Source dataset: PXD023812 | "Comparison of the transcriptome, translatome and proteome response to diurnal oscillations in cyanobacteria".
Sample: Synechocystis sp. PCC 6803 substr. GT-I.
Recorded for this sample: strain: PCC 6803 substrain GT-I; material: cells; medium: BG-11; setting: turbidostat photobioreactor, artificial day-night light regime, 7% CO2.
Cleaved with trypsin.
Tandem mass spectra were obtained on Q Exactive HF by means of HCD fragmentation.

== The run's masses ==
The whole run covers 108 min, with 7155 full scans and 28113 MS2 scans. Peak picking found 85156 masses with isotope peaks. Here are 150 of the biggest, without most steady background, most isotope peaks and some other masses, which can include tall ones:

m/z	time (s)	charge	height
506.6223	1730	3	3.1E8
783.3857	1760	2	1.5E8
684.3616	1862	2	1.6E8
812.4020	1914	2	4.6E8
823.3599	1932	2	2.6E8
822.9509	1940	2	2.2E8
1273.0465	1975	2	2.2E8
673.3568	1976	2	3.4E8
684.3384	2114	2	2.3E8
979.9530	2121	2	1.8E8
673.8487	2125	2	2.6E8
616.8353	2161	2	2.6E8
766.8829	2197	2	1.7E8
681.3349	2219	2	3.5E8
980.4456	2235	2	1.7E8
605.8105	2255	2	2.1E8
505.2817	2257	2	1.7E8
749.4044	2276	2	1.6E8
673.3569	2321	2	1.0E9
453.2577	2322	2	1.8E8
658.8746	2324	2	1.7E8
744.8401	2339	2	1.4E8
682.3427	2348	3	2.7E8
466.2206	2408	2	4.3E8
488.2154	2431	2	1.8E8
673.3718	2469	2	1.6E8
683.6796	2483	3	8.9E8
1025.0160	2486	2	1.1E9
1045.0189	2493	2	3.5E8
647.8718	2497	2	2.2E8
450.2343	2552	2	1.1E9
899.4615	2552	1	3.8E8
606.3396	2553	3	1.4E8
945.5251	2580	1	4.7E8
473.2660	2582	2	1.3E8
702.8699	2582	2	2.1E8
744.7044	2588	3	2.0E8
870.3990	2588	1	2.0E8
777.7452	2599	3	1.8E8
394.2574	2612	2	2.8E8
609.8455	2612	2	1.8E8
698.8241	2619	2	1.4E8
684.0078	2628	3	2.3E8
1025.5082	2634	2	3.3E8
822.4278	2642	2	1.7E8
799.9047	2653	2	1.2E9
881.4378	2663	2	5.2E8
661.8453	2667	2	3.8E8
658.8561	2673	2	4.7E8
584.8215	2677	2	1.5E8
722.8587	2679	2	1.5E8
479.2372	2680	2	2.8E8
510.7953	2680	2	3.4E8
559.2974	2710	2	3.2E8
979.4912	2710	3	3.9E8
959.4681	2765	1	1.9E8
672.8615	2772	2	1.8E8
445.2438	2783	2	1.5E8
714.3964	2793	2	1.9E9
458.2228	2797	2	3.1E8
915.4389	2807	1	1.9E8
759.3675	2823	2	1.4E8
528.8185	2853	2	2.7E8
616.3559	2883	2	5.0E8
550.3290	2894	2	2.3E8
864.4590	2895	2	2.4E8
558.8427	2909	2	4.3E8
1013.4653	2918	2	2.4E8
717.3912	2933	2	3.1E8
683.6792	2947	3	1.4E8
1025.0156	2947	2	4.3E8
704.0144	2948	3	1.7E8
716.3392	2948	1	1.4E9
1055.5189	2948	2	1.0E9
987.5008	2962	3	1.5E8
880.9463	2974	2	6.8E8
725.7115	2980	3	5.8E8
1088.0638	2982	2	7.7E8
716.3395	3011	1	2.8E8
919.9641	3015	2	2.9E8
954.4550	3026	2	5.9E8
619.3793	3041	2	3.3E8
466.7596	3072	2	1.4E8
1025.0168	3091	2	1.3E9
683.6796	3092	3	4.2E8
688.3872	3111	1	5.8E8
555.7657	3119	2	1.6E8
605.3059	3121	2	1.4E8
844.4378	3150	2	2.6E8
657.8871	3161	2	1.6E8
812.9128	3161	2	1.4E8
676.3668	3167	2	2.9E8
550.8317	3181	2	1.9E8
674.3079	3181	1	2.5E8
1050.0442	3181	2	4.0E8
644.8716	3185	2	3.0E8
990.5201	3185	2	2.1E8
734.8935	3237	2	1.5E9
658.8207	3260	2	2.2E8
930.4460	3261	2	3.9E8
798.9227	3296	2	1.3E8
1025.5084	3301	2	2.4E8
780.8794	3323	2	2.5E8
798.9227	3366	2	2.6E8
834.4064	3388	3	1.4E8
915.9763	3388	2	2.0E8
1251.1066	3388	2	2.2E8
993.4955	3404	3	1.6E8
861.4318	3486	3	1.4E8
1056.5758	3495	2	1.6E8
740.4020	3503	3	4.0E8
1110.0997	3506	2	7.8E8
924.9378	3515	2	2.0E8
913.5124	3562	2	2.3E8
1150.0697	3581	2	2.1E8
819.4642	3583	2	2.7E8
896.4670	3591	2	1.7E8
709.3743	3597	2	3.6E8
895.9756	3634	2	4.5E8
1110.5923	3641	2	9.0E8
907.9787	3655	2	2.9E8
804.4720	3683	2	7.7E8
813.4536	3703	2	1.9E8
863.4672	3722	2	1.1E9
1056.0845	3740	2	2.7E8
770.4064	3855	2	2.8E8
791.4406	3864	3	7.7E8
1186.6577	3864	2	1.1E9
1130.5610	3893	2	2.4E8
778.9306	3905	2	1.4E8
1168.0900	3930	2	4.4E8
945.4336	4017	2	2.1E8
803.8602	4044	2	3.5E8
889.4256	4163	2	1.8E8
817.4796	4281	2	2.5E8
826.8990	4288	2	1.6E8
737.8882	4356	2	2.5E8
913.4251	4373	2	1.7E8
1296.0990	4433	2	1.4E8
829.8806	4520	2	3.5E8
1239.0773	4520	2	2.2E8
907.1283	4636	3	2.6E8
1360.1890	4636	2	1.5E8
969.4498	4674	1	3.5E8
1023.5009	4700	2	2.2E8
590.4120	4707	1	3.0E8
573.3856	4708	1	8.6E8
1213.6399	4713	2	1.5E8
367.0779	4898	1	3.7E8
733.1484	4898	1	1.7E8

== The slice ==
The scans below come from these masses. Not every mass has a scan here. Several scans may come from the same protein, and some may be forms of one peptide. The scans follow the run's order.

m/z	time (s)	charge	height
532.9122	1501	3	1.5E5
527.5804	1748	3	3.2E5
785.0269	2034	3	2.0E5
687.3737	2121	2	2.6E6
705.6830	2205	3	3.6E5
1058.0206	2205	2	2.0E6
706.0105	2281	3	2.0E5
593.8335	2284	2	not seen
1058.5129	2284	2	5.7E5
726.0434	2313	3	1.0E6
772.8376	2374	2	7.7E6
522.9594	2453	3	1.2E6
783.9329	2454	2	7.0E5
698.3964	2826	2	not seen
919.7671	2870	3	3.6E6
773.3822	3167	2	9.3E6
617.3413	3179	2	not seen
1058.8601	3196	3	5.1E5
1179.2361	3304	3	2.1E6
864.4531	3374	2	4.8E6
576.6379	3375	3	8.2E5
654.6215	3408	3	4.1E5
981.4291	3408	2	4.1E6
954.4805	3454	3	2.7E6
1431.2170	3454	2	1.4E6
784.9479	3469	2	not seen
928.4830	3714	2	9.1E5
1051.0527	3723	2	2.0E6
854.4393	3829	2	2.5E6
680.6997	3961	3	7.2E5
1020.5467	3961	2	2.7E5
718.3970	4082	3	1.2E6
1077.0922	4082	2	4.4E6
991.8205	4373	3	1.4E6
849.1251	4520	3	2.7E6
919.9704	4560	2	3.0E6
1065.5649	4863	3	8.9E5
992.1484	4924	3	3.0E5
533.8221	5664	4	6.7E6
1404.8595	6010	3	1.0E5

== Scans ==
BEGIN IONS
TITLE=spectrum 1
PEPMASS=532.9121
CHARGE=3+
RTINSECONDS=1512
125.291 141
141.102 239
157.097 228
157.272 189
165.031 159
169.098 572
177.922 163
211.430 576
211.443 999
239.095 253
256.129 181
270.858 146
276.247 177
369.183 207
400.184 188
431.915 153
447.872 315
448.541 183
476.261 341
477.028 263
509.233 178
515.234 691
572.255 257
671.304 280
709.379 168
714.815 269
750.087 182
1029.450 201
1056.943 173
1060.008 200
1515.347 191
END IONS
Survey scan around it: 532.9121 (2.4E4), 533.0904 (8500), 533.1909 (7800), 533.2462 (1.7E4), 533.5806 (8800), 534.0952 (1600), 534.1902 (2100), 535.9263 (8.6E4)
Best candidate: APSPTNPGM[Oxidation]DHPFGR (prob. 90%)
From: Methyl-accepting chemotaxis protein (mcpA, P73008)
Ions assigned: 141.102 -> a2, 169.098 -> b2, 256.129 -> b3, 400.184 -> internal SPTN, 447.872 -> y12(3+), 476.261 -> y4, 509.233 -> y14(3+), 515.234 -> y9(2+), 572.255 -> y10(2+), 671.304 -> y12(2+), 714.815 -> y13(2+), 1029.450 -> y9

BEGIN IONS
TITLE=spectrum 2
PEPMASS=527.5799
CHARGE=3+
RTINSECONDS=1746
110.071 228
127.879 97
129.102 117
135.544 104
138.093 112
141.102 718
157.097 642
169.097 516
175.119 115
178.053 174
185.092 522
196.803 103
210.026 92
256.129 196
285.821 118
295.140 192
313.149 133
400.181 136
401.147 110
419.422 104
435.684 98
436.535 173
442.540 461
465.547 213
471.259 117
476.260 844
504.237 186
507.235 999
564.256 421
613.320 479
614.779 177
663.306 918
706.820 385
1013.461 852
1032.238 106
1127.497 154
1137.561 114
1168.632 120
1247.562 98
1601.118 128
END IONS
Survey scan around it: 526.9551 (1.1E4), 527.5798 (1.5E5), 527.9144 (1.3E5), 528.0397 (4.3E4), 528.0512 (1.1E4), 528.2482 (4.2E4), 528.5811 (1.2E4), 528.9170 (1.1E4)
Compared with scan 1, this peptide measures about 16.00 Da lighter. The peaks in common include scan 1's b2, b3 and y4. Shifted by that mass, divided by the ion's charge: that scan's y9 to 1013.461, y9(2+) to 507.235, y10(2+) to 564.256, y12(2+) to 663.306, y12(3+) to 442.540.
Best candidate: APSPTNPGMDHPFGR (prob. 99%)
From: Methyl-accepting chemotaxis protein (mcpA, P73008)
Ions assigned: 110.071 -> immonium H, 141.102 -> a2, 157.097 -> internal PS-CO, 169.097 -> b2, 175.119 -> y1, 185.092 -> internal PS, 256.129 -> b3, 295.140 -> internal PTN-H2O, 313.149 -> internal PTN, 400.181 -> internal SPTN, 401.147 -> internal PGMD, 442.540 -> y12(3+), 476.260 -> y4, 507.235 -> y9(2+), 564.256 -> y10(2+), 613.320 -> y5, 614.779 -> y11(2+), 663.306 -> y12(2+), 706.820 -> y13(2+), 1013.461 -> y9, 1127.497 -> y10

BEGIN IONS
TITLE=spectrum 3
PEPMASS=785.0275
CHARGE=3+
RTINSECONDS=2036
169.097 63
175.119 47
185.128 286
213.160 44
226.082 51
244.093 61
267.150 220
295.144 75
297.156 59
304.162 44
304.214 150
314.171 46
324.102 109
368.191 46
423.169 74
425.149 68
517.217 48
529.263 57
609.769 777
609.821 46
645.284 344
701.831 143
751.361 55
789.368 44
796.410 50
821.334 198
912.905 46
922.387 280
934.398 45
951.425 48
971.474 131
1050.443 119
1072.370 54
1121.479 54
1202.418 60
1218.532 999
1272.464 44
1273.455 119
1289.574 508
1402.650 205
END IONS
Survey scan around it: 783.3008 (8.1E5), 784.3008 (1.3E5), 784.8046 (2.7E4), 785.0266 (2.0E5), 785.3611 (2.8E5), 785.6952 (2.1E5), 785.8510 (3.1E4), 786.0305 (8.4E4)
Best candidate: AIENTC[Carbamidomethyl]YVIAPAQTGC[Carbamidomethyl]HYER (prob. 99%)
From: Deaminated glutathione amidase (sll0601, P55175)
Ions assigned: 169.097 -> internal AP, 175.119 -> y1, 185.128 -> b2, 213.160 -> internal VI, 226.082 -> internal EN-H2O, 244.093 -> internal EN, 297.156 -> internal PAQ, 304.162 -> y2, 314.171 -> b3, 324.102 -> internal C[Carbamidomethyl]Y, 368.191 -> internal APAQ, 423.169 -> internal C[Carbamidomethyl]YV, 425.149 -> internal TC[Carbamidomethyl]Y, 517.217 -> y8-NH3(2+), 529.263 -> b5, 609.769 -> y10(2+), 645.284 -> y11(2+), 701.831 -> y12(2+), 751.361 -> y13(2+), 821.334 -> y6, 912.905 -> y15(2+), 922.387 -> y7, 934.398 -> b8-NH3, 951.425 -> b8, 1050.443 -> y8, 1121.479 -> y9, 1218.532 -> y10, 1289.574 -> y11, 1402.650 -> y12

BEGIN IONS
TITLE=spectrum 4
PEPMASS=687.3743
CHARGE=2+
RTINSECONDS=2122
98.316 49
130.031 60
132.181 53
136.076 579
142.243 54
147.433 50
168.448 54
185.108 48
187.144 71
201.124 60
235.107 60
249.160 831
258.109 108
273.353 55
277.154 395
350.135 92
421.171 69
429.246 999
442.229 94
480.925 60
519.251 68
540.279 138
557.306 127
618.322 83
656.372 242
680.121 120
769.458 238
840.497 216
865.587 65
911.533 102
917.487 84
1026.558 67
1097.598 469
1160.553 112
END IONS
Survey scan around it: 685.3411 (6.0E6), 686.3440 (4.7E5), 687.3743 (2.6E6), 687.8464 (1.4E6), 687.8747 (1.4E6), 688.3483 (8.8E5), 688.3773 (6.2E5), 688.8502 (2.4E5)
Best candidate: IYADAALVQPGQK (prob. 99%)
From: L-glutamate gamma-semialdehyde dehydrogenase (putA, P74275)
Ions assigned: 136.076 -> immonium Y, 235.107 -> internal YA, 249.160 -> a2, 258.109 -> internal ADA, 277.154 -> b2, 350.135 -> internal YAD, 421.171 -> internal YADA, 429.246 -> y4, 540.279 -> y5-NH3, 557.306 -> y5, 656.372 -> y6, 769.458 -> y7, 840.497 -> y8, 911.533 -> y9, 1026.558 -> y10, 1097.598 -> y11

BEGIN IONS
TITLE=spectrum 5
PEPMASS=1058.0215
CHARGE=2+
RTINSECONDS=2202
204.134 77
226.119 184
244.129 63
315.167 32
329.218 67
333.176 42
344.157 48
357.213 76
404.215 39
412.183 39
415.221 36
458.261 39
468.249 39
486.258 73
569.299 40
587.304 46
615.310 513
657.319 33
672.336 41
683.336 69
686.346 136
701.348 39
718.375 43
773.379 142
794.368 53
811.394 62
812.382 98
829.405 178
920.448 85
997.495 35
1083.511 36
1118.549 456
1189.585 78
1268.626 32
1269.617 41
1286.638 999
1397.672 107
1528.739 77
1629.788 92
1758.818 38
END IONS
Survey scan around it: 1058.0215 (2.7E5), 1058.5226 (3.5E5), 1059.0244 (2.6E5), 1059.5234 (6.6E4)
Best candidate: ATALETNQPAPTFSAPNAEGK (prob. 99%)
From: thioredoxin-dependent peroxiredoxin (bcp, P72697)
Ions assigned: 204.134 -> y2, 226.119 -> b3-H2O, 244.129 -> b3, 315.167 -> y3-H2O, 329.218 -> a4, 333.176 -> y3, 344.157 -> internal TNQ, 357.213 -> b4, 404.215 -> y4, 412.183 -> internal PNAE, 415.221 -> internal TALE, 458.261 -> a5, 468.249 -> b5-H2O, 486.258 -> b5, 587.304 -> b6, 615.310 -> y6, 683.336 -> b7-H2O, 686.346 -> y7, 701.348 -> b7, 773.379 -> y8, 811.394 -> b8-H2O, 812.382 -> b8-NH3, 829.405 -> b8, 920.448 -> y9, 997.495 -> b10, 1118.549 -> y11, 1189.585 -> y12, 1268.626 -> y13-H2O, 1269.617 -> y13-NH3, 1286.638 -> y13, 1397.672 -> y14-NH3, 1528.739 -> y15, 1629.788 -> y16, 1758.818 -> y17

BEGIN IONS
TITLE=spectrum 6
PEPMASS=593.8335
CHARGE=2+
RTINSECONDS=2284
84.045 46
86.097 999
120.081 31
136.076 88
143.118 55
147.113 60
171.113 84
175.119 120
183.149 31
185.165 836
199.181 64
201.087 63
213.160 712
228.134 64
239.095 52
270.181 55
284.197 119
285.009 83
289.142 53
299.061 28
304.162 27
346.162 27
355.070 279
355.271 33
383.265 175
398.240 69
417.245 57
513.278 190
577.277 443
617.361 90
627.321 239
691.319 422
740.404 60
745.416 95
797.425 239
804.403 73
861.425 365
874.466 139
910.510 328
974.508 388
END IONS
Best candidate: VILGINPSAM[Oxidation]R (prob. 99%)
From: Sulfate adenylyltransferase (sat, P74241)
Ions assigned: 86.097 -> immonium L/I, 143.118 -> internal LG-CO, 171.113 -> internal LG, 175.119 -> y1, 185.165 -> a2, 213.160 -> b2, 228.134 -> internal IN, 284.197 -> internal ILG, 289.142 -> y5(2+), 346.162 -> y6(2+), 355.271 -> a4, 383.265 -> b4, 398.240 -> internal LGIN, 513.278 -> y5-CH4SO, 577.277 -> y5, 627.321 -> y6-CH4SO, 691.319 -> y6, 740.404 -> y7-CH4SO, 797.425 -> y8-CH4SO, 804.403 -> y7, 861.425 -> y8, 910.510 -> y9-CH4SO, 974.508 -> y9
Likely interfering peptide: EAIEQSILER, 2+, precursor 594.32. Ions: 201.087 -> b2, 304.162 -> y2, 417.245 -> y3, 617.361 -> y5, 745.416 -> y6, 874.466 -> y7

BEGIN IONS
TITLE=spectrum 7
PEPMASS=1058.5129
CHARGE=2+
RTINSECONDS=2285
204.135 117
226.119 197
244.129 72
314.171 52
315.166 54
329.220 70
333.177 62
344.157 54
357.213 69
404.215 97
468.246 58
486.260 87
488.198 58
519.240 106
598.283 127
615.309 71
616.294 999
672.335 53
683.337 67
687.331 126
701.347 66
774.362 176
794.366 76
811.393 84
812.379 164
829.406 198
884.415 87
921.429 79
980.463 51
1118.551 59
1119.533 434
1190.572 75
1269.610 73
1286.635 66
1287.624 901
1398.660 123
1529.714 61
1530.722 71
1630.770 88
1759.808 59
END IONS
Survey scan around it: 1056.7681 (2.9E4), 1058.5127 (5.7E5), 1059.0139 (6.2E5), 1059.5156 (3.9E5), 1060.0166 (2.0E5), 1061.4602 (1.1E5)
Compared with scan 5, this peptide measures about 0.98 Da heavier. The peaks in common include scan 5's b3, b4, b5, b7, b8, y2, y3 and y4. Moved by the same mass: that scan's y6 to 616.294, y7 to 687.331, y8 to 774.362, y9 to 921.429, y11 to 1119.533.
Best candidate: ATALETNQPAPTFSAPN[Deamidated]AEGK (prob. 99%)
From: thioredoxin-dependent peroxiredoxin (bcp, P72697)
Ions assigned: 204.135 -> y2, 226.119 -> b3-H2O, 244.129 -> b3, 314.171 -> internal ALE, 315.166 -> y3-H2O, 329.220 -> a4, 333.177 -> y3, 344.157 -> internal TNQ, 357.213 -> b4, 404.215 -> y4, 468.246 -> b5-H2O, 486.260 -> b5, 519.240 -> y5, 598.283 -> y6-H2O, 616.294 -> y6, 683.337 -> b7-H2O, 687.331 -> y7, 701.347 -> b7, 774.362 -> y8, 811.393 -> b8-H2O, 812.379 -> b8-NH3, 829.406 -> b8, 921.429 -> y9, 980.463 -> b10-NH3, 1119.533 -> y11, 1190.572 -> y12, 1269.610 -> y13-H2O, 1287.624 -> y13, 1398.660 -> y14-NH3, 1529.714 -> y15, 1530.722 -> y15 isotope, 1630.770 -> y16, 1759.808 -> y17

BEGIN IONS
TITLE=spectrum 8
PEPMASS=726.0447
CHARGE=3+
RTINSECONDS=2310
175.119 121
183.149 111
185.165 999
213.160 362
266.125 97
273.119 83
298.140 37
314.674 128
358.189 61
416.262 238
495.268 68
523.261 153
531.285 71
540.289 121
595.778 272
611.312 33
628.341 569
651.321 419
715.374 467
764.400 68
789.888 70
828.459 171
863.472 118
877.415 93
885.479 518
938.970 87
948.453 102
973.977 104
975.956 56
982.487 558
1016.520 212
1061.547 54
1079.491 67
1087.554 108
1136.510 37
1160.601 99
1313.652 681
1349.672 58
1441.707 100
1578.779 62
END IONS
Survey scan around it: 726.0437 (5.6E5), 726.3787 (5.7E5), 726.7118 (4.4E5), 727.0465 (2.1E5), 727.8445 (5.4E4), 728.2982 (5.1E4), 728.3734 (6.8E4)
Best candidate: VISGQIHQPEAMGLSPDLQR (prob. 99%)
From: Ferredoxin (petF, P74159)
Ions assigned: 175.119 -> y1, 185.165 -> a2, 213.160 -> b2, 266.125 -> internal HQ, 273.119 -> internal SGQ, 298.140 -> internal PEA, 314.674 -> y5(2+), 358.189 -> y6(2+), 416.262 -> y3, 531.285 -> y4, 611.312 -> y5-NH3, 628.341 -> y5, 715.374 -> y6, 789.888 -> y14(2+), 828.459 -> y7, 863.472 -> b8, 885.479 -> y8, 938.970 -> y17(2+), 973.977 -> y18-NH3(2+), 982.487 -> y18(2+), 1016.520 -> y9, 1087.554 -> y10, 1160.601 -> b11, 1313.652 -> y12, 1441.707 -> y13, 1578.779 -> y14

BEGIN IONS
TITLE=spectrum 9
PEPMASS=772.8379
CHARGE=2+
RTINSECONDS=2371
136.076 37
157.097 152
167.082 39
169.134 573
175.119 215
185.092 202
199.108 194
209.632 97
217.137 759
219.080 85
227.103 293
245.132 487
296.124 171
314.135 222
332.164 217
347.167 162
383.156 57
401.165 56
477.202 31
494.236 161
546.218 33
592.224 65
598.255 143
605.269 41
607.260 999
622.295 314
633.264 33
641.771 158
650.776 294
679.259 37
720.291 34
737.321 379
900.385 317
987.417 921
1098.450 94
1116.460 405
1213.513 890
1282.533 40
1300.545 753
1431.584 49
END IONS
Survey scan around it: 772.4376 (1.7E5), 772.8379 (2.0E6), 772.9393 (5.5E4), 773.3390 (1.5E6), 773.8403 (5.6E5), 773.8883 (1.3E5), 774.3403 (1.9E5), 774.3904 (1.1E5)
Best candidate: LMSPESYDQFGDR (prob. 99%)
From: Sll1380 protein (sll1380, P74162)
Ions assigned: 136.076 -> immonium Y, 157.097 -> internal SP-CO, 167.082 -> internal SP-H2O, 175.119 -> y1, 185.092 -> internal SP, 199.108 -> internal PE-CO, 217.137 -> a2, 219.080 -> internal MS, 227.103 -> internal PE, 245.132 -> b2, 296.124 -> internal SPE-H2O, 314.135 -> internal SPE, 332.164 -> b3, 347.167 -> y3, 401.165 -> internal SPES, 494.236 -> y4, 592.224 -> internal PESYD, 598.255 -> y10-H2O(2+), 605.269 -> y5-NH3, 607.260 -> y10(2+), 622.295 -> y5, 641.771 -> y11-H2O(2+), 650.776 -> y11(2+), 720.291 -> y6-NH3, 737.321 -> y6, 900.385 -> y7, 987.417 -> y8, 1098.450 -> y9-H2O, 1116.460 -> y9, 1213.513 -> y10, 1282.533 -> y11-H2O, 1300.545 -> y11, 1431.584 -> y12

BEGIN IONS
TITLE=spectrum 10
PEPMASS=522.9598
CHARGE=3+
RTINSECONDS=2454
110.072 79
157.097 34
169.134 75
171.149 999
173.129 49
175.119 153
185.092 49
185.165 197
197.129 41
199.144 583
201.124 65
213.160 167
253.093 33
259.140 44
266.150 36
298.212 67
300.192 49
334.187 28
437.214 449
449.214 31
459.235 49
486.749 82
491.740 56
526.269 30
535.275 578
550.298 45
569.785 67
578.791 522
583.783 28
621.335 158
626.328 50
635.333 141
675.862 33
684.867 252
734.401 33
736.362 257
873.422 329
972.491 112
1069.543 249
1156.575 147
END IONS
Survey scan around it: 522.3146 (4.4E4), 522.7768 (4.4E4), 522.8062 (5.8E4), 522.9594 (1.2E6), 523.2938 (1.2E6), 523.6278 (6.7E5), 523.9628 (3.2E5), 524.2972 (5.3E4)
Best candidate: VVVLSPVHDAFVER (prob. 99%)
From: L-glutamate gamma-semialdehyde dehydrogenase (putA, P74275)
Ions assigned: 110.072 -> immonium H, 157.097 -> internal SP-CO, 169.134 -> internal PV-CO, 171.149 -> a2, 173.129 -> internal LS-CO, 175.119 -> y1, 185.092 -> internal SP, 185.165 -> internal VL-CO, 197.129 -> internal PV, 199.144 -> b2, 201.124 -> internal LS, 213.160 -> internal VL, 253.093 -> internal HD, 298.212 -> b3, 300.192 -> internal VLS, 334.187 -> internal PVH, 437.214 -> y7(2+), 449.214 -> internal PVHD, 486.749 -> y8(2+), 526.269 -> y9-H2O(2+), 535.275 -> y9(2+), 550.298 -> y4, 569.785 -> y10-H2O(2+), 578.791 -> y10(2+), 621.335 -> y5, 626.328 -> y11-H2O(2+), 635.333 -> y11(2+), 675.862 -> y12-H2O(2+), 684.867 -> y12(2+), 734.401 -> y13(2+), 736.362 -> y6, 873.422 -> y7, 972.491 -> y8, 1069.543 -> y9, 1156.575 -> y10

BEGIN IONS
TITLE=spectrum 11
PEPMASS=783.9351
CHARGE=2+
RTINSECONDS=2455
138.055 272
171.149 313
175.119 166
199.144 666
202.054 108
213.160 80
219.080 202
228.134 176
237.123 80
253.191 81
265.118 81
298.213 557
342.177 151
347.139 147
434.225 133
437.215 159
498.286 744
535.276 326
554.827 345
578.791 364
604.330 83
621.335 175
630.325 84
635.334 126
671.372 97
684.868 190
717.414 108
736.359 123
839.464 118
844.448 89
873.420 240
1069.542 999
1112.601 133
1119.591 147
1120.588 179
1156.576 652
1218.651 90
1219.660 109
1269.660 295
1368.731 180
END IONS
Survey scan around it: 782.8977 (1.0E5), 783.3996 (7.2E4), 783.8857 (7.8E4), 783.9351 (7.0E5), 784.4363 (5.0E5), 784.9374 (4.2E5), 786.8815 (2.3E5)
Same neutral mass as scan 10, at another charge and at about the same time. Recurring here: that scan's y7, y7(2+), y9, y9(2+), y10, y10(2+), y11(2+) and y12(2+).
Best candidate: VVVLSPVHDAFVER (prob. 99%)
From: L-glutamate gamma-semialdehyde dehydrogenase (putA, P74275)
Ions assigned: 171.149 -> a2, 175.119 -> y1, 199.144 -> b2, 213.160 -> internal VL, 298.213 -> b3, 437.215 -> y7(2+), 535.276 -> y9(2+), 578.791 -> y10(2+), 621.335 -> y5, 635.334 -> y11(2+), 684.868 -> y12(2+), 736.359 -> y6, 873.420 -> y7, 1069.542 -> y9, 1156.576 -> y10, 1269.660 -> y11, 1368.731 -> y12
Likely interfering peptide: AM[Oxidation]QVDTSVLGLSAEK, 2+, precursor 782.90. Ions: 219.080 -> b2, 347.139 -> b3, 434.225 -> y4, 604.330 -> y6, 717.414 -> y7, 1119.591 -> y11, 1218.651 -> y12

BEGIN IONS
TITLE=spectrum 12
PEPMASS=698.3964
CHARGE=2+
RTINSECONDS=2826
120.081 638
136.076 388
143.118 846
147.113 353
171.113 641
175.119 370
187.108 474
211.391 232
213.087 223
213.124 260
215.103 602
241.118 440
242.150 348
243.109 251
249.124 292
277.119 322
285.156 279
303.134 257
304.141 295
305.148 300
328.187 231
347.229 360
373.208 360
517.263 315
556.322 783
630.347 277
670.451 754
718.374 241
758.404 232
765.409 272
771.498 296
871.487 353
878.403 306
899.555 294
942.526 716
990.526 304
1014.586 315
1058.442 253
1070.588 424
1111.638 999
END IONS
Best candidate: GLNPDQTPLLSIK (prob. 99%)
From: Regulatory protein for beta-lactamase (sll1005, P73023)
Ions assigned: 143.118 -> a2, 147.113 -> y1, 171.113 -> b2, 285.156 -> b3, 347.229 -> y3, 556.322 -> y10(2+), 670.451 -> y6, 771.498 -> y7, 899.555 -> y8, 1014.586 -> y9, 1111.638 -> y10

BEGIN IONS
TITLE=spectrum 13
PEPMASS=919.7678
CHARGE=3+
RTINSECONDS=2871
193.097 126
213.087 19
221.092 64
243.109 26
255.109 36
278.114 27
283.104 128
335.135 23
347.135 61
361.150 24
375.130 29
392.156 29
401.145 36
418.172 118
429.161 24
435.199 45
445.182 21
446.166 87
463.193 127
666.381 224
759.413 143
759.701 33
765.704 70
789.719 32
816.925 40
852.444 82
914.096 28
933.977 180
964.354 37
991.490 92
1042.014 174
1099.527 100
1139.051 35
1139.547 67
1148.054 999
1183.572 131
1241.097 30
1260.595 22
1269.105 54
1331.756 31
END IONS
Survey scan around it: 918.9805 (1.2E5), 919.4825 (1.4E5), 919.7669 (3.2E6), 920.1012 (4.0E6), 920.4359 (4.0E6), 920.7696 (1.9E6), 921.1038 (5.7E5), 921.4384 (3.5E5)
Best candidate: GYGNAPDTDYADADLRQQAFQALTR (prob. 99%)
From: L-glutamate gamma-semialdehyde dehydrogenase (putA, P74275)
Ions assigned: 193.097 -> a2, 213.087 -> internal PD, 221.092 -> b2, 243.109 -> internal GNA, 278.114 -> b3, 335.135 -> internal YGN, 375.130 -> b4-NH3, 392.156 -> b4, 429.161 -> internal PDTD, 435.199 -> a5, 445.182 -> b5-H2O, 446.166 -> b5-NH3, 463.193 -> b5, 666.381 -> y11(2+), 759.413 -> y13(2+), 816.925 -> y14(2+), 852.444 -> y15(2+), 914.096 -> parent-NH3(3+), 933.977 -> y16(2+), 991.490 -> y17(2+), 1042.014 -> y18(2+), 1099.527 -> y19(2+), 1139.051 -> y20-H2O(2+), 1139.547 -> y20-NH3(2+), 1148.054 -> y20(2+), 1183.572 -> y21(2+), 1260.595 -> y23-NH3(2+), 1269.105 -> y23(2+), 1331.756 -> y11

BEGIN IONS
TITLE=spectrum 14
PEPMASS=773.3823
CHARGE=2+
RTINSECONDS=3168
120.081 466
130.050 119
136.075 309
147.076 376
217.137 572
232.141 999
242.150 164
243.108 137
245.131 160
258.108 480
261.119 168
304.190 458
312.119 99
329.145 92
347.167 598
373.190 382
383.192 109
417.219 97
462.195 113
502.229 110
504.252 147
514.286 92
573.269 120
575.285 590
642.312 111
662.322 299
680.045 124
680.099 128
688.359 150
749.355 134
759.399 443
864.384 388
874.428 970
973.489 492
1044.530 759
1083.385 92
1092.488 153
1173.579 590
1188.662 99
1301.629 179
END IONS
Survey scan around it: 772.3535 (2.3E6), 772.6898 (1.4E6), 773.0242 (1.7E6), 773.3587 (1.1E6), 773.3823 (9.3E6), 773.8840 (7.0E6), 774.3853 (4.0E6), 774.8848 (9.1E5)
Best candidate: MLQEAVDALIDN[Deamidated]GR (prob. 99%)
From: DNA-directed RNA polymerase subunit gamma (rpoC1, P74177)
Ions assigned: 217.137 -> a2, 232.141 -> y2, 242.150 -> internal LQ, 245.131 -> b2, 258.108 -> internal QE, 329.145 -> internal QEA, 347.167 -> y3, 373.190 -> b3, 462.195 -> y4, 502.229 -> b4, 573.269 -> b5, 575.285 -> y5, 642.312 -> y12-H2O(2+), 688.359 -> y6, 759.399 -> y7, 874.428 -> y8, 973.489 -> y9, 1044.530 -> y10, 1173.579 -> y11, 1301.629 -> y12

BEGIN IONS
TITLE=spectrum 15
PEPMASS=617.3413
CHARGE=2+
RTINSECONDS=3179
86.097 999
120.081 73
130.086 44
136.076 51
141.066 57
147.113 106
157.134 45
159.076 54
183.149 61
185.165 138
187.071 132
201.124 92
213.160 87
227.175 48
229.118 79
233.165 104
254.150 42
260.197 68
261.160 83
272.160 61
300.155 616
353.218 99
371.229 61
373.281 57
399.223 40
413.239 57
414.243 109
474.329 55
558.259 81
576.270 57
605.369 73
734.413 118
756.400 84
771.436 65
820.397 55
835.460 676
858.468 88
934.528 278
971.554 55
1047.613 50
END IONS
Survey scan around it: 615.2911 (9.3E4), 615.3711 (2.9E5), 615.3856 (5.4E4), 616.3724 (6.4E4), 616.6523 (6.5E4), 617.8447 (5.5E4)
Best candidate: ADLVTEMTLIK (prob. 99%)
From: Cob(I)alamin adenosyltransferase (cobA, P73874)
Ions assigned: 86.097 -> immonium L/I, 130.086 -> y1-NH3, 147.113 -> y1, 159.076 -> a2, 185.165 -> internal LV-CO, 187.071 -> b2, 201.124 -> internal VT, 213.160 -> internal LV, 227.175 -> internal LI, 229.118 -> internal DL, 260.197 -> y2, 272.160 -> a3, 300.155 -> b3, 371.229 -> a4, 373.281 -> y3, 399.223 -> b4, 474.329 -> y4, 605.369 -> y5, 734.413 -> y6, 835.460 -> y7, 934.528 -> y8, 1047.613 -> y9

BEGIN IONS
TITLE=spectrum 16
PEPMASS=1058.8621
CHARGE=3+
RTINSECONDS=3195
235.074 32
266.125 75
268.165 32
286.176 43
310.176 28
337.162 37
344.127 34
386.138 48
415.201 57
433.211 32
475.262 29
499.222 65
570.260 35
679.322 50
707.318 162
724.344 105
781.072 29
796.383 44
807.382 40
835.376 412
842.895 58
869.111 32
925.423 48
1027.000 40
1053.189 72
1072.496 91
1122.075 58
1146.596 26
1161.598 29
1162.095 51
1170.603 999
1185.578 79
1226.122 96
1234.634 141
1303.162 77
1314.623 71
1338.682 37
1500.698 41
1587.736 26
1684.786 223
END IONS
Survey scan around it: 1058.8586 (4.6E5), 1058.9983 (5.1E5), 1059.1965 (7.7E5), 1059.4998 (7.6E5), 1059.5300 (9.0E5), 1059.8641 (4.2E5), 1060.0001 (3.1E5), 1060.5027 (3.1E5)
Best candidate: C[Pyro-carbamidomethyl]ELLAHQPPESTAILNRDNALLMETAQR (prob. 40%)
From: UDP-N-acetylmuramoyl-tripeptide--D-alanyl-D-alanine ligase (murF, P45450), if the peptide is right
Ions assigned: 266.125 -> internal HQ, 268.165 -> internal TAI-H2O, 286.176 -> internal TAI, 337.162 -> internal AHQ, 386.138 -> b3, 475.262 -> y4, 499.222 -> b4, 570.260 -> b5, 679.322 -> a6, 707.318 -> b6, 807.382 -> a7, 835.376 -> b7, 1053.189 -> parent-NH3(3+), 1122.075 -> y20(2+), 1146.596 -> y10, 1161.598 -> y21-H2O(2+), 1162.095 -> y21-NH3(2+), 1170.603 -> y21(2+), 1226.122 -> y22-NH3(2+), 1234.634 -> y22(2+), 1303.162 -> y23(2+), 1338.682 -> y24(2+)

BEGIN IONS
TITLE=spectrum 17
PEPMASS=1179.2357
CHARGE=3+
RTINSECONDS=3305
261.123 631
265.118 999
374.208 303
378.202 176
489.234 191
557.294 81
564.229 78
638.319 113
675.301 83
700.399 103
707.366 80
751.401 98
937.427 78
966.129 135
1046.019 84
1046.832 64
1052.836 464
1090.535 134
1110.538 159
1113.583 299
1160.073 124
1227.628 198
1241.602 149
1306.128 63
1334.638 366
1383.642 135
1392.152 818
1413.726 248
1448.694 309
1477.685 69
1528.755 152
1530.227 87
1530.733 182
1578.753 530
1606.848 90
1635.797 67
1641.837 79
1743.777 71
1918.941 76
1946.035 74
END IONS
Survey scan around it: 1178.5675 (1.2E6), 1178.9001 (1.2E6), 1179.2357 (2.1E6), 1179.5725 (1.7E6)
Best candidate: TYLPYIN[Deamidated]GEYVETANYIDSVNPC[Carbamidomethyl]RPSQAIGK via the M+2 peak (prob. 90%)
From: L-glutamate gamma-semialdehyde dehydrogenase (putA, P74275)
Ions assigned: 261.123 -> internal PY, 265.118 -> b2, 374.208 -> internal YLP, 378.202 -> b3, 489.234 -> internal PYIN[Deamidated], 557.294 -> y10(2+), 638.319 -> b5, 675.301 -> internal PYIN[Deamidated]GE, 700.399 -> y7, 707.366 -> y13(2+), 751.401 -> b6, 1046.019 -> y19(2+), 1052.836 -> y28(3+), 1090.535 -> y29(3+), 1110.538 -> y20(2+), 1113.583 -> y10, 1160.073 -> y21(2+), 1227.628 -> y11, 1241.602 -> y22(2+), 1306.128 -> y23(2+), 1334.638 -> y24(2+), 1383.642 -> y25-NH3(2+), 1392.152 -> y25(2+), 1413.726 -> y13, 1448.694 -> y26(2+), 1528.755 -> y14, 1530.227 -> y27(2+), 1530.733 -> y27(2+) isotope, 1578.753 -> y28(2+), 1641.837 -> y15, 1918.941 -> y17

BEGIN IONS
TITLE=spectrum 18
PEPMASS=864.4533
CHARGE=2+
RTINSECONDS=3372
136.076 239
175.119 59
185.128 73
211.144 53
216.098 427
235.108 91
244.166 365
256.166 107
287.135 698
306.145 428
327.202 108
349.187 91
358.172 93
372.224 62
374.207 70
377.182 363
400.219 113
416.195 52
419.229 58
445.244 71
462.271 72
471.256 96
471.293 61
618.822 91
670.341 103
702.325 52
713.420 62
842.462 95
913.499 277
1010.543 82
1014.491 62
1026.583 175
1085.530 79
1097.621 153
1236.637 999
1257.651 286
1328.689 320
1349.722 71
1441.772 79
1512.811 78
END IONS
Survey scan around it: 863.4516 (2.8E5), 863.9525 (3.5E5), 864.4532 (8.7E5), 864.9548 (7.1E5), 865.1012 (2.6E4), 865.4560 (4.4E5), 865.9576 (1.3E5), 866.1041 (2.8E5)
Best candidate: SQALAC[Carbamidomethyl]AIAEELNIPK (prob. 99%)
From: L-glutamate gamma-semialdehyde dehydrogenase (putA, P74275)
Ions assigned: 185.128 -> internal AL, 211.144 -> internal IP, 216.098 -> b2, 244.166 -> y2, 256.166 -> internal ALA, 287.135 -> b3, 372.224 -> a4, 400.219 -> b4, 416.195 -> internal ALAC[Carbamidomethyl], 471.256 -> b5, 471.293 -> y4, 702.325 -> b7, 713.420 -> y6, 842.462 -> y7, 913.499 -> y8, 1026.583 -> y9, 1097.621 -> y10, 1257.651 -> y11, 1328.689 -> y12, 1441.772 -> y13, 1512.811 -> y14

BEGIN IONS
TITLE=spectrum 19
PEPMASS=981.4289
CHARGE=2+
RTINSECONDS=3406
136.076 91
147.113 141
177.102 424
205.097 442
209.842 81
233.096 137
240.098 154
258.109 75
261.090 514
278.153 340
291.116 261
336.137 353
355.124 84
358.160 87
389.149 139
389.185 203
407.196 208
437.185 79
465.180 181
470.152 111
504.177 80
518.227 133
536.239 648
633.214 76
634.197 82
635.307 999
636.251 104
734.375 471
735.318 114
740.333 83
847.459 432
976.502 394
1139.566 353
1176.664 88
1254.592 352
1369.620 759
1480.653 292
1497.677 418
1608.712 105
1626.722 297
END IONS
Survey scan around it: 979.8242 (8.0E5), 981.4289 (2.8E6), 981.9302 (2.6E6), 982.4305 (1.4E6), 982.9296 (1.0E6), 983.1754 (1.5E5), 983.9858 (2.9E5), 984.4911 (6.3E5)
Best candidate: GFMEQDDYELVVEEMK (prob. 99%)
From: Sulfate adenylyltransferase (sat, P74241)
Ions assigned: 136.076 -> immonium Y, 147.113 -> y1, 177.102 -> a2, 205.097 -> b2, 233.096 -> internal ME-CO, 240.098 -> internal EQ-H2O, 258.109 -> internal EQ, 261.090 -> internal ME, 278.153 -> y2, 336.137 -> b3, 358.160 -> internal VEE, 389.149 -> internal MEQ, 389.185 -> y3-H2O, 407.196 -> y3, 437.185 -> a4, 465.180 -> b4, 504.177 -> internal MEQD, 518.227 -> y4-H2O, 536.239 -> y4, 635.307 -> y5, 734.375 -> y6, 740.333 -> y12-H2O(2+), 847.459 -> y7, 976.502 -> y8, 1139.566 -> y9, 1254.592 -> y10, 1369.620 -> y11, 1480.653 -> y12-NH3, 1497.677 -> y12, 1608.712 -> y13-H2O, 1626.722 -> y13

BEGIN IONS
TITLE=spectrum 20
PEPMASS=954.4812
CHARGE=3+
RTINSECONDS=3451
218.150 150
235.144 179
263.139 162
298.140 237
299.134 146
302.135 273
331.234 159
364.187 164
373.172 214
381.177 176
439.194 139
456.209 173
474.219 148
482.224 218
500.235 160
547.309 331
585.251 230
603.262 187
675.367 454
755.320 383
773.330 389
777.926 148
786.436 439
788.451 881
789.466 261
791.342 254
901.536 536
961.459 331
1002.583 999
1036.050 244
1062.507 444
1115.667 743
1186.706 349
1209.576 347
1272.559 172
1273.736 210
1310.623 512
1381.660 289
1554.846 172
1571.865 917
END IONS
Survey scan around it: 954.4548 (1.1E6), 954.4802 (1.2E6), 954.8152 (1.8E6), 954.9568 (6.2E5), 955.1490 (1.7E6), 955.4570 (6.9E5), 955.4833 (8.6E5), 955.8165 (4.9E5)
Best candidate: TAEATESTPAETTPSNSALTLIQSELAK (prob. 99%)
From: Slr0637 protein (slr0637, Q55715)
Ions assigned: 218.150 -> y2, 298.140 -> internal PAE, 299.134 -> internal PSN, 302.135 -> b3, 331.234 -> y3, 373.172 -> b4, 456.209 -> b5-H2O, 474.219 -> b5, 500.235 -> internal PAETT, 547.309 -> y5, 585.251 -> b6-H2O, 603.262 -> b6, 675.367 -> y6, 773.330 -> b8-H2O, 777.926 -> y15-NH3(2+), 786.436 -> y15(2+), 788.451 -> y7, 791.342 -> b8, 901.536 -> y8, 1002.583 -> y9, 1036.050 -> y20(2+), 1115.667 -> y10, 1186.706 -> y11, 1272.559 -> b13-H2O, 1273.736 -> y12, 1554.846 -> y15-NH3, 1571.865 -> y15
Likely interfering peptide: YVTYATFTGDASVLEDR, 2+, precursor 954.46. Ions: 263.139 -> b2, 364.187 -> b3, 961.459 -> y9, 1062.507 -> y10, 1209.576 -> y11, 1310.623 -> y12, 1381.660 -> y13

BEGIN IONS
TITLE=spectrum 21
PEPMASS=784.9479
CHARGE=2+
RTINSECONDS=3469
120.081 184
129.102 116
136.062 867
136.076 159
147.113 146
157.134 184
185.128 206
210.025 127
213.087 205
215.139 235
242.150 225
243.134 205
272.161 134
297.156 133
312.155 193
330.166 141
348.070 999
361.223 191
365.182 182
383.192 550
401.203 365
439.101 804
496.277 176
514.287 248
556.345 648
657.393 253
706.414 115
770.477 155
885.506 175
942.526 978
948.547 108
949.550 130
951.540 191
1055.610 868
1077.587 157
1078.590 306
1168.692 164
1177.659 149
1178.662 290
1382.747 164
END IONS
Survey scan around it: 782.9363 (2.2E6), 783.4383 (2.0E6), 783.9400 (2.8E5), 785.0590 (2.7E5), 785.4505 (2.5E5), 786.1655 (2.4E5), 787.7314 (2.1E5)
Best candidate: ELSAILGDITPAQLK (prob. 99%)
From: Penicillin-binding protein (ftsI, P73117)
Ions assigned: 129.102 -> y1-H2O, 147.113 -> y1, 157.134 -> internal AI-CO, 185.128 -> internal AI, 215.139 -> a2, 242.150 -> internal QL, 243.134 -> b2, 272.161 -> internal LSA, 297.156 -> internal PAQ, 312.155 -> b3-H2O, 330.166 -> b3, 383.192 -> b4-H2O, 401.203 -> b4, 496.277 -> b5-H2O, 514.287 -> b5, 556.345 -> y5, 657.393 -> y6, 770.477 -> y7, 885.506 -> y8, 942.526 -> y9, 1055.610 -> y10, 1168.692 -> y11

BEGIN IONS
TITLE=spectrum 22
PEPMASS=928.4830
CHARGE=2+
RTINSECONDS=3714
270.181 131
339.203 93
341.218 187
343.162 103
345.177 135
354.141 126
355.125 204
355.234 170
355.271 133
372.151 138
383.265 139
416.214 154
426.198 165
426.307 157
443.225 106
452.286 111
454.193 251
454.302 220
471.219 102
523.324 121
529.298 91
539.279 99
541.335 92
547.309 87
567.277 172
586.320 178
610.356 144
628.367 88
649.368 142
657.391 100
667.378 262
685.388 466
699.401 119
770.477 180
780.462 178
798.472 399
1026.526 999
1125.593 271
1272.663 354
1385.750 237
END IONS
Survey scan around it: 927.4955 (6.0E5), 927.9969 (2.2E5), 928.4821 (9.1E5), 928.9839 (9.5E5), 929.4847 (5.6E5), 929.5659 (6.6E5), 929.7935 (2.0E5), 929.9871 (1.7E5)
Best candidate: QGADVLFVPAAFTAYTGK (prob. 90%)
From: Deaminated glutathione amidase (sll0601, P55175)
Ions assigned: 339.203 -> internal VPAA, 343.162 -> internal GADV, 354.141 -> b4-H2O, 355.125 -> b4-NH3, 372.151 -> b4, 443.225 -> a5, 454.193 -> b5-NH3, 471.219 -> b5, 539.279 -> y5, 567.277 -> b6-NH3, 1026.526 -> y10, 1125.593 -> y11, 1272.663 -> y12, 1385.750 -> y13

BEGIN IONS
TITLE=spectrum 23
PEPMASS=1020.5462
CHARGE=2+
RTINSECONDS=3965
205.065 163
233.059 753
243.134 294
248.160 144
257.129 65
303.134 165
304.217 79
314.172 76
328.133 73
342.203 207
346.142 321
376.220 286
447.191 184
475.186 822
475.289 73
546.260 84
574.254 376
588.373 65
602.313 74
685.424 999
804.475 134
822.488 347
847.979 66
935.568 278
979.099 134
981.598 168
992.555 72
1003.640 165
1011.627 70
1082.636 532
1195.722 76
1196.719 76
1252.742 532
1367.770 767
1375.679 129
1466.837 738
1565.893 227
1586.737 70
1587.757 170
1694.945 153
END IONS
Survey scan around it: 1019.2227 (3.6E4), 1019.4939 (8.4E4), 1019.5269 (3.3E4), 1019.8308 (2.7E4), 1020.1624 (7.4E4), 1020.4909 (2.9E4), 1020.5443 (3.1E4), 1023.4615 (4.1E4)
Best candidate: C[Carbamidomethyl]ALEVVDGLFLHPLVGATK via the M+1 peak (prob. 90%)
From: Sulfate adenylyltransferase (sat, P74241)
Ions assigned: 243.134 -> internal LE, 248.160 -> y2, 314.172 -> internal ALE, 342.203 -> internal LEV, 376.220 -> y4, 475.289 -> y5, 588.373 -> y6, 685.424 -> y7, 804.475 -> y8-H2O, 822.488 -> y8, 847.979 -> y16(2+), 935.568 -> y9, 1082.636 -> y10, 1195.722 -> y11, 1196.719 -> y11 isotope, 1252.742 -> y12, 1367.770 -> y13, 1466.837 -> y14, 1565.893 -> y15, 1694.945 -> y16

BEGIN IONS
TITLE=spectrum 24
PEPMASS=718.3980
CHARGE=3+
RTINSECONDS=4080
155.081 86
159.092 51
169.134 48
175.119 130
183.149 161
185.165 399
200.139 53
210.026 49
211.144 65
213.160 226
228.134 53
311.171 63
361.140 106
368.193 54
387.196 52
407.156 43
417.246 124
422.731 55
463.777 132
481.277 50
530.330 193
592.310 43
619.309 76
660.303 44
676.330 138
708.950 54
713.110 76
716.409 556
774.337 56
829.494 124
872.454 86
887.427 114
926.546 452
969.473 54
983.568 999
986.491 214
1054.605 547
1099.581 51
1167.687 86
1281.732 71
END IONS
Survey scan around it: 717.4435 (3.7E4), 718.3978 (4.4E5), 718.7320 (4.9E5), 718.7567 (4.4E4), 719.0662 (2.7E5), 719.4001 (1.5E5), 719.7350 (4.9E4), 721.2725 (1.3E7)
Best candidate: VIYDQGPVNLAGPIWLLER (prob. 99%)
From: Sulfate adenylyltransferase (sat, P74241)
Ions assigned: 155.081 -> internal GP, 159.092 -> immonium W, 175.119 -> y1, 183.149 -> internal PI-CO, 185.165 -> a2, 200.139 -> internal NL-CO, 211.144 -> internal PI, 213.160 -> b2, 228.134 -> internal NL, 311.171 -> internal PVN, 368.193 -> internal GPVN, 407.156 -> internal YDQ, 417.246 -> y3, 463.777 -> y7(2+), 530.330 -> y4, 619.309 -> b5, 676.330 -> b6, 716.409 -> y5, 829.494 -> y6, 872.454 -> b8, 926.546 -> y7, 969.473 -> b9-NH3, 983.568 -> y8, 986.491 -> b9, 1054.605 -> y9, 1099.581 -> b10, 1167.687 -> y10, 1281.732 -> y11

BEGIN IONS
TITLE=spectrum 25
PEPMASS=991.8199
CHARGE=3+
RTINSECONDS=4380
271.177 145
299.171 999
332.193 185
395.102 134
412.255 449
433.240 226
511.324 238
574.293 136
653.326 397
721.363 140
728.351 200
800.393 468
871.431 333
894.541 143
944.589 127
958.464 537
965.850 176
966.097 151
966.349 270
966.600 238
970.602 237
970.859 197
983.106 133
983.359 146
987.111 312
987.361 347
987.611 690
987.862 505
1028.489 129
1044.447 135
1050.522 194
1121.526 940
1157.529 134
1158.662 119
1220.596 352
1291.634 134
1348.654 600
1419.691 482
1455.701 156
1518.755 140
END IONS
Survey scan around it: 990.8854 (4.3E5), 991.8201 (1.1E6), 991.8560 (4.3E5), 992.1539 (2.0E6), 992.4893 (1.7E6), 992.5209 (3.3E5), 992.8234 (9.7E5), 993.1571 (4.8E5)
Best candidate: NAIIVDESADLDQAVAGAVYSAFGYTGQK (prob. 99%)
From: L-glutamate gamma-semialdehyde dehydrogenase (putA, P74275)
Ions assigned: 271.177 -> a3, 299.171 -> b3, 332.193 -> y3, 412.255 -> b4, 433.240 -> y4, 511.324 -> b5, 653.326 -> y6, 800.393 -> y7, 871.431 -> y8, 958.464 -> y9, 1028.489 -> b10, 1121.526 -> y10, 1220.596 -> y11, 1291.634 -> y12, 1348.654 -> y13, 1419.691 -> y14, 1455.701 -> b14, 1518.755 -> y15

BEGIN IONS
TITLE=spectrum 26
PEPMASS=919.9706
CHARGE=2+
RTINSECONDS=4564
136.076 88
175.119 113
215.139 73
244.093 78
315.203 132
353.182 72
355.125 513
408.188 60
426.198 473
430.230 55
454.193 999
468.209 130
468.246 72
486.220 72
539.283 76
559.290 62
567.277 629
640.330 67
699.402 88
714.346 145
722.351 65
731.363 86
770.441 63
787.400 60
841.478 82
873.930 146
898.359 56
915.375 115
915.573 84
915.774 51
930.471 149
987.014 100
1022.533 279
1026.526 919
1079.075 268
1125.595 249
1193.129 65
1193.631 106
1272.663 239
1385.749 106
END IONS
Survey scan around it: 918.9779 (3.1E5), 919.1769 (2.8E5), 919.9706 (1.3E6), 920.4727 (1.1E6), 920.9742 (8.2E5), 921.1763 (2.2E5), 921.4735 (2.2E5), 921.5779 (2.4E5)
Compared with scan 22, the neutral mass is about 17.02 Da lighter. Recurring here: scan 22's y5, y10, y11, y12 and y13. Moved by the same mass: that scan's b4 to 355.125, b5 to 454.193.
Best candidate: [Gln->pyro-Glu]-QGADVLFVPAAFTAYTGK (prob. 99%)
From: Deaminated glutathione amidase (sll0601, P55175)
Ions assigned: 136.076 -> immonium Y, 244.093 -> internal GAD, 355.125 -> b4, 426.198 -> a5, 454.193 -> b5, 468.246 -> y4, 539.283 -> y5, 559.290 -> internal PAAFTA, 567.277 -> b6, 640.330 -> y6, 714.346 -> b7, 787.400 -> y7, 1026.526 -> y10, 1125.595 -> y11, 1272.663 -> y12, 1385.749 -> y13

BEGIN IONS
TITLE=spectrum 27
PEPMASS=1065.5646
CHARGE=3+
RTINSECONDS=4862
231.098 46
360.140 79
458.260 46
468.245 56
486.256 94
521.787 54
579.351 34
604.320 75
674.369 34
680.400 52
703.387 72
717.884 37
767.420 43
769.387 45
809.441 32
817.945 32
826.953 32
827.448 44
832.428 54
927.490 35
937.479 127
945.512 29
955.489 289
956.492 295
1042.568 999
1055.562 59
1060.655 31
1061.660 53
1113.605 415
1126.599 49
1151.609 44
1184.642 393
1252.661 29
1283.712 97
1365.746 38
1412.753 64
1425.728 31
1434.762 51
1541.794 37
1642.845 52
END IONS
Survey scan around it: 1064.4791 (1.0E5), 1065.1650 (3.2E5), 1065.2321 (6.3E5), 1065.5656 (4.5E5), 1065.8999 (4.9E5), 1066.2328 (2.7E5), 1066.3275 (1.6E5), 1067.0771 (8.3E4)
Best candidate: LSN[Deamidated]GLPWSVPVTLSVTEEVAAPLEVGSWVR via the M+1 peak (prob. 90%)
From: Sulfate adenylyltransferase (sat, P74241)
Ions assigned: 231.098 -> internal TE, 360.140 -> internal TEE, 458.260 -> a5, 468.245 -> b5-H2O, 486.256 -> b5, 521.787 -> y9(2+), 604.320 -> y5, 703.387 -> y6, 769.387 -> b7, 832.428 -> y7, 927.490 -> a9, 937.479 -> b9-H2O, 945.512 -> y8, 955.489 -> b9, 956.492 -> b9 isotope, 1042.568 -> y9, 1113.605 -> y10, 1151.609 -> b11, 1184.642 -> y11, 1252.661 -> b12, 1283.712 -> y12, 1365.746 -> b13, 1412.753 -> y13, 1434.762 -> b14-H2O, 1541.794 -> y14, 1642.845 -> y15

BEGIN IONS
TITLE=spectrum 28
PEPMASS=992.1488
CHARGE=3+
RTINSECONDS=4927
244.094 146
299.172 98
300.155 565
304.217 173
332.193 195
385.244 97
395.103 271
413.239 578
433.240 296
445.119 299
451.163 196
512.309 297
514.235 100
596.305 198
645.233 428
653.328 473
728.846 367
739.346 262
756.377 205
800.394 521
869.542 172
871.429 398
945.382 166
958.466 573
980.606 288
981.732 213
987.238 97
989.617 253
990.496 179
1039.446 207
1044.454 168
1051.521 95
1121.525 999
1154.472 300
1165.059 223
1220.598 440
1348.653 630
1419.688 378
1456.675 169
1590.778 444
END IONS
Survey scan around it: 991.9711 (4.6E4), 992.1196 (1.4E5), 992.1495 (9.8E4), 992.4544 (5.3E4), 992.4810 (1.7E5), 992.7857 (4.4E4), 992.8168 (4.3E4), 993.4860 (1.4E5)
Against scan 25, this peptide measures about 0.99 Da heavier. Recurring here: that scan's y6, y7, y8, y9, y10, y11, y13 and y14. Moved by the same mass: scan 25's b3 to 300.155, b4 to 413.239, b5 to 512.309, b14 to 1456.675.
Best candidate: N[Deamidated]AIIVDESADLDQAVAGAVYSAFGYTGQK (prob. 95%)
From: L-glutamate gamma-semialdehyde dehydrogenase (putA, P74275)
Ions assigned: 244.094 -> internal DQ, 299.172 -> internal QAV, 300.155 -> b3, 332.193 -> y3, 385.244 -> a4, 413.239 -> b4, 433.240 -> y4, 512.309 -> b5, 596.305 -> y5, 653.328 -> y6, 739.346 -> b7-NH3, 756.377 -> b7, 800.394 -> y7, 871.429 -> y8, 958.466 -> y9, 1121.525 -> y10, 1220.598 -> y11, 1348.653 -> y13, 1419.688 -> y14, 1456.675 -> b14

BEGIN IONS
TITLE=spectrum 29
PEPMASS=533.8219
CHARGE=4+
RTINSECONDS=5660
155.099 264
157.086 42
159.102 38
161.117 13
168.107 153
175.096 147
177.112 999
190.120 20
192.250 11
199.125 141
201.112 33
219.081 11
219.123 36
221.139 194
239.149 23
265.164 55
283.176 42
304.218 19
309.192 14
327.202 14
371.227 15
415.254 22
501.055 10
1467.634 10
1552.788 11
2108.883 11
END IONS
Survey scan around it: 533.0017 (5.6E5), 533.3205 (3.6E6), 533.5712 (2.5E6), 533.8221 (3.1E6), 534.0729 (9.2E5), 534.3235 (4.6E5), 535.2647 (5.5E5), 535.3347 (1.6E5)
Best candidate: none found

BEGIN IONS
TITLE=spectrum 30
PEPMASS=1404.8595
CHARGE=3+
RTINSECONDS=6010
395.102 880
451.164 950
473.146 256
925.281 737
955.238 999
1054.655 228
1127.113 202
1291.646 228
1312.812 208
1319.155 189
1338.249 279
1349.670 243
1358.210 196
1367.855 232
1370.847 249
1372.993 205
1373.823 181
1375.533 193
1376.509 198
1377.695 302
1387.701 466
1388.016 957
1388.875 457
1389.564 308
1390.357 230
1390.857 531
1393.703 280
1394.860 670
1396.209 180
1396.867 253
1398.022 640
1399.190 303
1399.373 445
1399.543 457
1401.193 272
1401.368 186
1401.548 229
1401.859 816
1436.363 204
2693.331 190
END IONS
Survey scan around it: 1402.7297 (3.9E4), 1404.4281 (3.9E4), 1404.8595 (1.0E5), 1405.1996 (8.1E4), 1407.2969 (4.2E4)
Best candidate: no reliable match

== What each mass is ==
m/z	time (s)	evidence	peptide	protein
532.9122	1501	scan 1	APSPTNPGM[Oxidation]DHPFGR	mcpA
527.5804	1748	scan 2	APSPTNPGMDHPFGR	mcpA
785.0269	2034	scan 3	AIENTC[Carbamidomethyl]YVIAPAQTGC[Carbamidomethyl]HYER	sll0601
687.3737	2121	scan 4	IYADAALVQPGQK	putA
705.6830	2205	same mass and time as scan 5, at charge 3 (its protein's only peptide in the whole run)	ATALETNQPAPTFSAPNAEGK	bcp (rests on one peptide)
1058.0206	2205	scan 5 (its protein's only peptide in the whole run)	ATALETNQPAPTFSAPNAEGK	bcp (rests on one peptide)
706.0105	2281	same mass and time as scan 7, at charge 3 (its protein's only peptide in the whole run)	ATALETNQPAPTFSAPN[Deamidated]AEGK	bcp (rests on one peptide)
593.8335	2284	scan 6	VILGINPSAM[Oxidation]R	sat
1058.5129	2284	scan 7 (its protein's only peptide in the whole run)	ATALETNQPAPTFSAPN[Deamidated]AEGK	bcp (rests on one peptide)
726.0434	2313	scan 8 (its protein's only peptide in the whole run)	VISGQIHQPEAMGLSPDLQR	petF (rests on one peptide)
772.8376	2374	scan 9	LMSPESYDQFGDR	Sll1380 protein (P74162)
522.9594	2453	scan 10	VVVLSPVHDAFVER	putA
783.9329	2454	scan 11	VVVLSPVHDAFVER	putA
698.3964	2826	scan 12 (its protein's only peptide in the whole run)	GLNPDQTPLLSIK	Regulatory protein for beta-lactamase (P73023) (rests on one peptide)
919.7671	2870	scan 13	GYGNAPDTDYADADLRQQAFQALTR	putA
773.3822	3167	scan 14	MLQEAVDALIDN[Deamidated]GR	rpoC1
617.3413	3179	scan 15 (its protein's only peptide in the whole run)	ADLVTEMTLIK	cobA (rests on one peptide)
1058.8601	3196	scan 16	C[Pyro-carbamidomethyl]ELLAHQPPESTAILNRDNALLMETAQR (only a guess)	murF, if the peptide is right
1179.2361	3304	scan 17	TYLPYIN[Deamidated]GEYVETANYIDSVNPC[Carbamidomethyl]RPSQAIGK via the M+2 peak	putA
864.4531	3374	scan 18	SQALAC[Carbamidomethyl]AIAEELNIPK	putA
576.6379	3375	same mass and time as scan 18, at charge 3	SQALAC[Carbamidomethyl]AIAEELNIPK	putA
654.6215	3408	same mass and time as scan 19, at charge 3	GFMEQDDYELVVEEMK	sat
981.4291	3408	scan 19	GFMEQDDYELVVEEMK	sat
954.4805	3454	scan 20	TAEATESTPAETTPSNSALTLIQSELAK	Slr0637 protein (Q55715)
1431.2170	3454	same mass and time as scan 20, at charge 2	TAEATESTPAETTPSNSALTLIQSELAK	Slr0637 protein (Q55715)
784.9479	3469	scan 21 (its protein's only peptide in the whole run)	ELSAILGDITPAQLK	ftsI (rests on one peptide)
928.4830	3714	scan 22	QGADVLFVPAAFTAYTGK	sll0601
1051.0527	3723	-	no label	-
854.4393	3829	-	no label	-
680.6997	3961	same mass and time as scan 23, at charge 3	C[Carbamidomethyl]ALEVVDGLFLHPLVGATK via the M+1 peak	sat
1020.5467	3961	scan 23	C[Carbamidomethyl]ALEVVDGLFLHPLVGATK via the M+1 peak	sat
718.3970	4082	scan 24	VIYDQGPVNLAGPIWLLER	sat
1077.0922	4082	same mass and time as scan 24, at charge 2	VIYDQGPVNLAGPIWLLER	sat
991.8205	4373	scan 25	NAIIVDESADLDQAVAGAVYSAFGYTGQK	putA
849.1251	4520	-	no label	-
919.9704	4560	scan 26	[Gln->pyro-Glu]-QGADVLFVPAAFTAYTGK	sll0601
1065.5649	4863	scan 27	LSN[Deamidated]GLPWSVPVTLSVTEEVAAPLEVGSWVR via the M+1 peak	sat
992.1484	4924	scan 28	N[Deamidated]AIIVDESADLDQAVAGAVYSAFGYTGQK	putA
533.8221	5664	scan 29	no label	-
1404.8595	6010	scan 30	no label	-

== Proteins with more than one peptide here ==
- Scans 3, 22 and 26: 2 peptides of Deaminated glutathione amidase (sll0601, P55175). These scans cover residues 173-190 and 201-220 of its 272 residues.
- Scans 4, 10, 11, 13, 17, 18, 25 and 28: 6 peptides of L-glutamate gamma-semialdehyde dehydrogenase (putA, P74275). These scans cover residues 369-384, 468-492, 500-530, 729-741, 754-782 and 789-802 of its 990 residues.
- Scans 6, 19, 23, 24 and 27: 5 peptides of Sulfate adenylyltransferase (sat, P74241). These scans cover residues 61-106, 148-166, 213-231 and 257-267 of its 390 residues.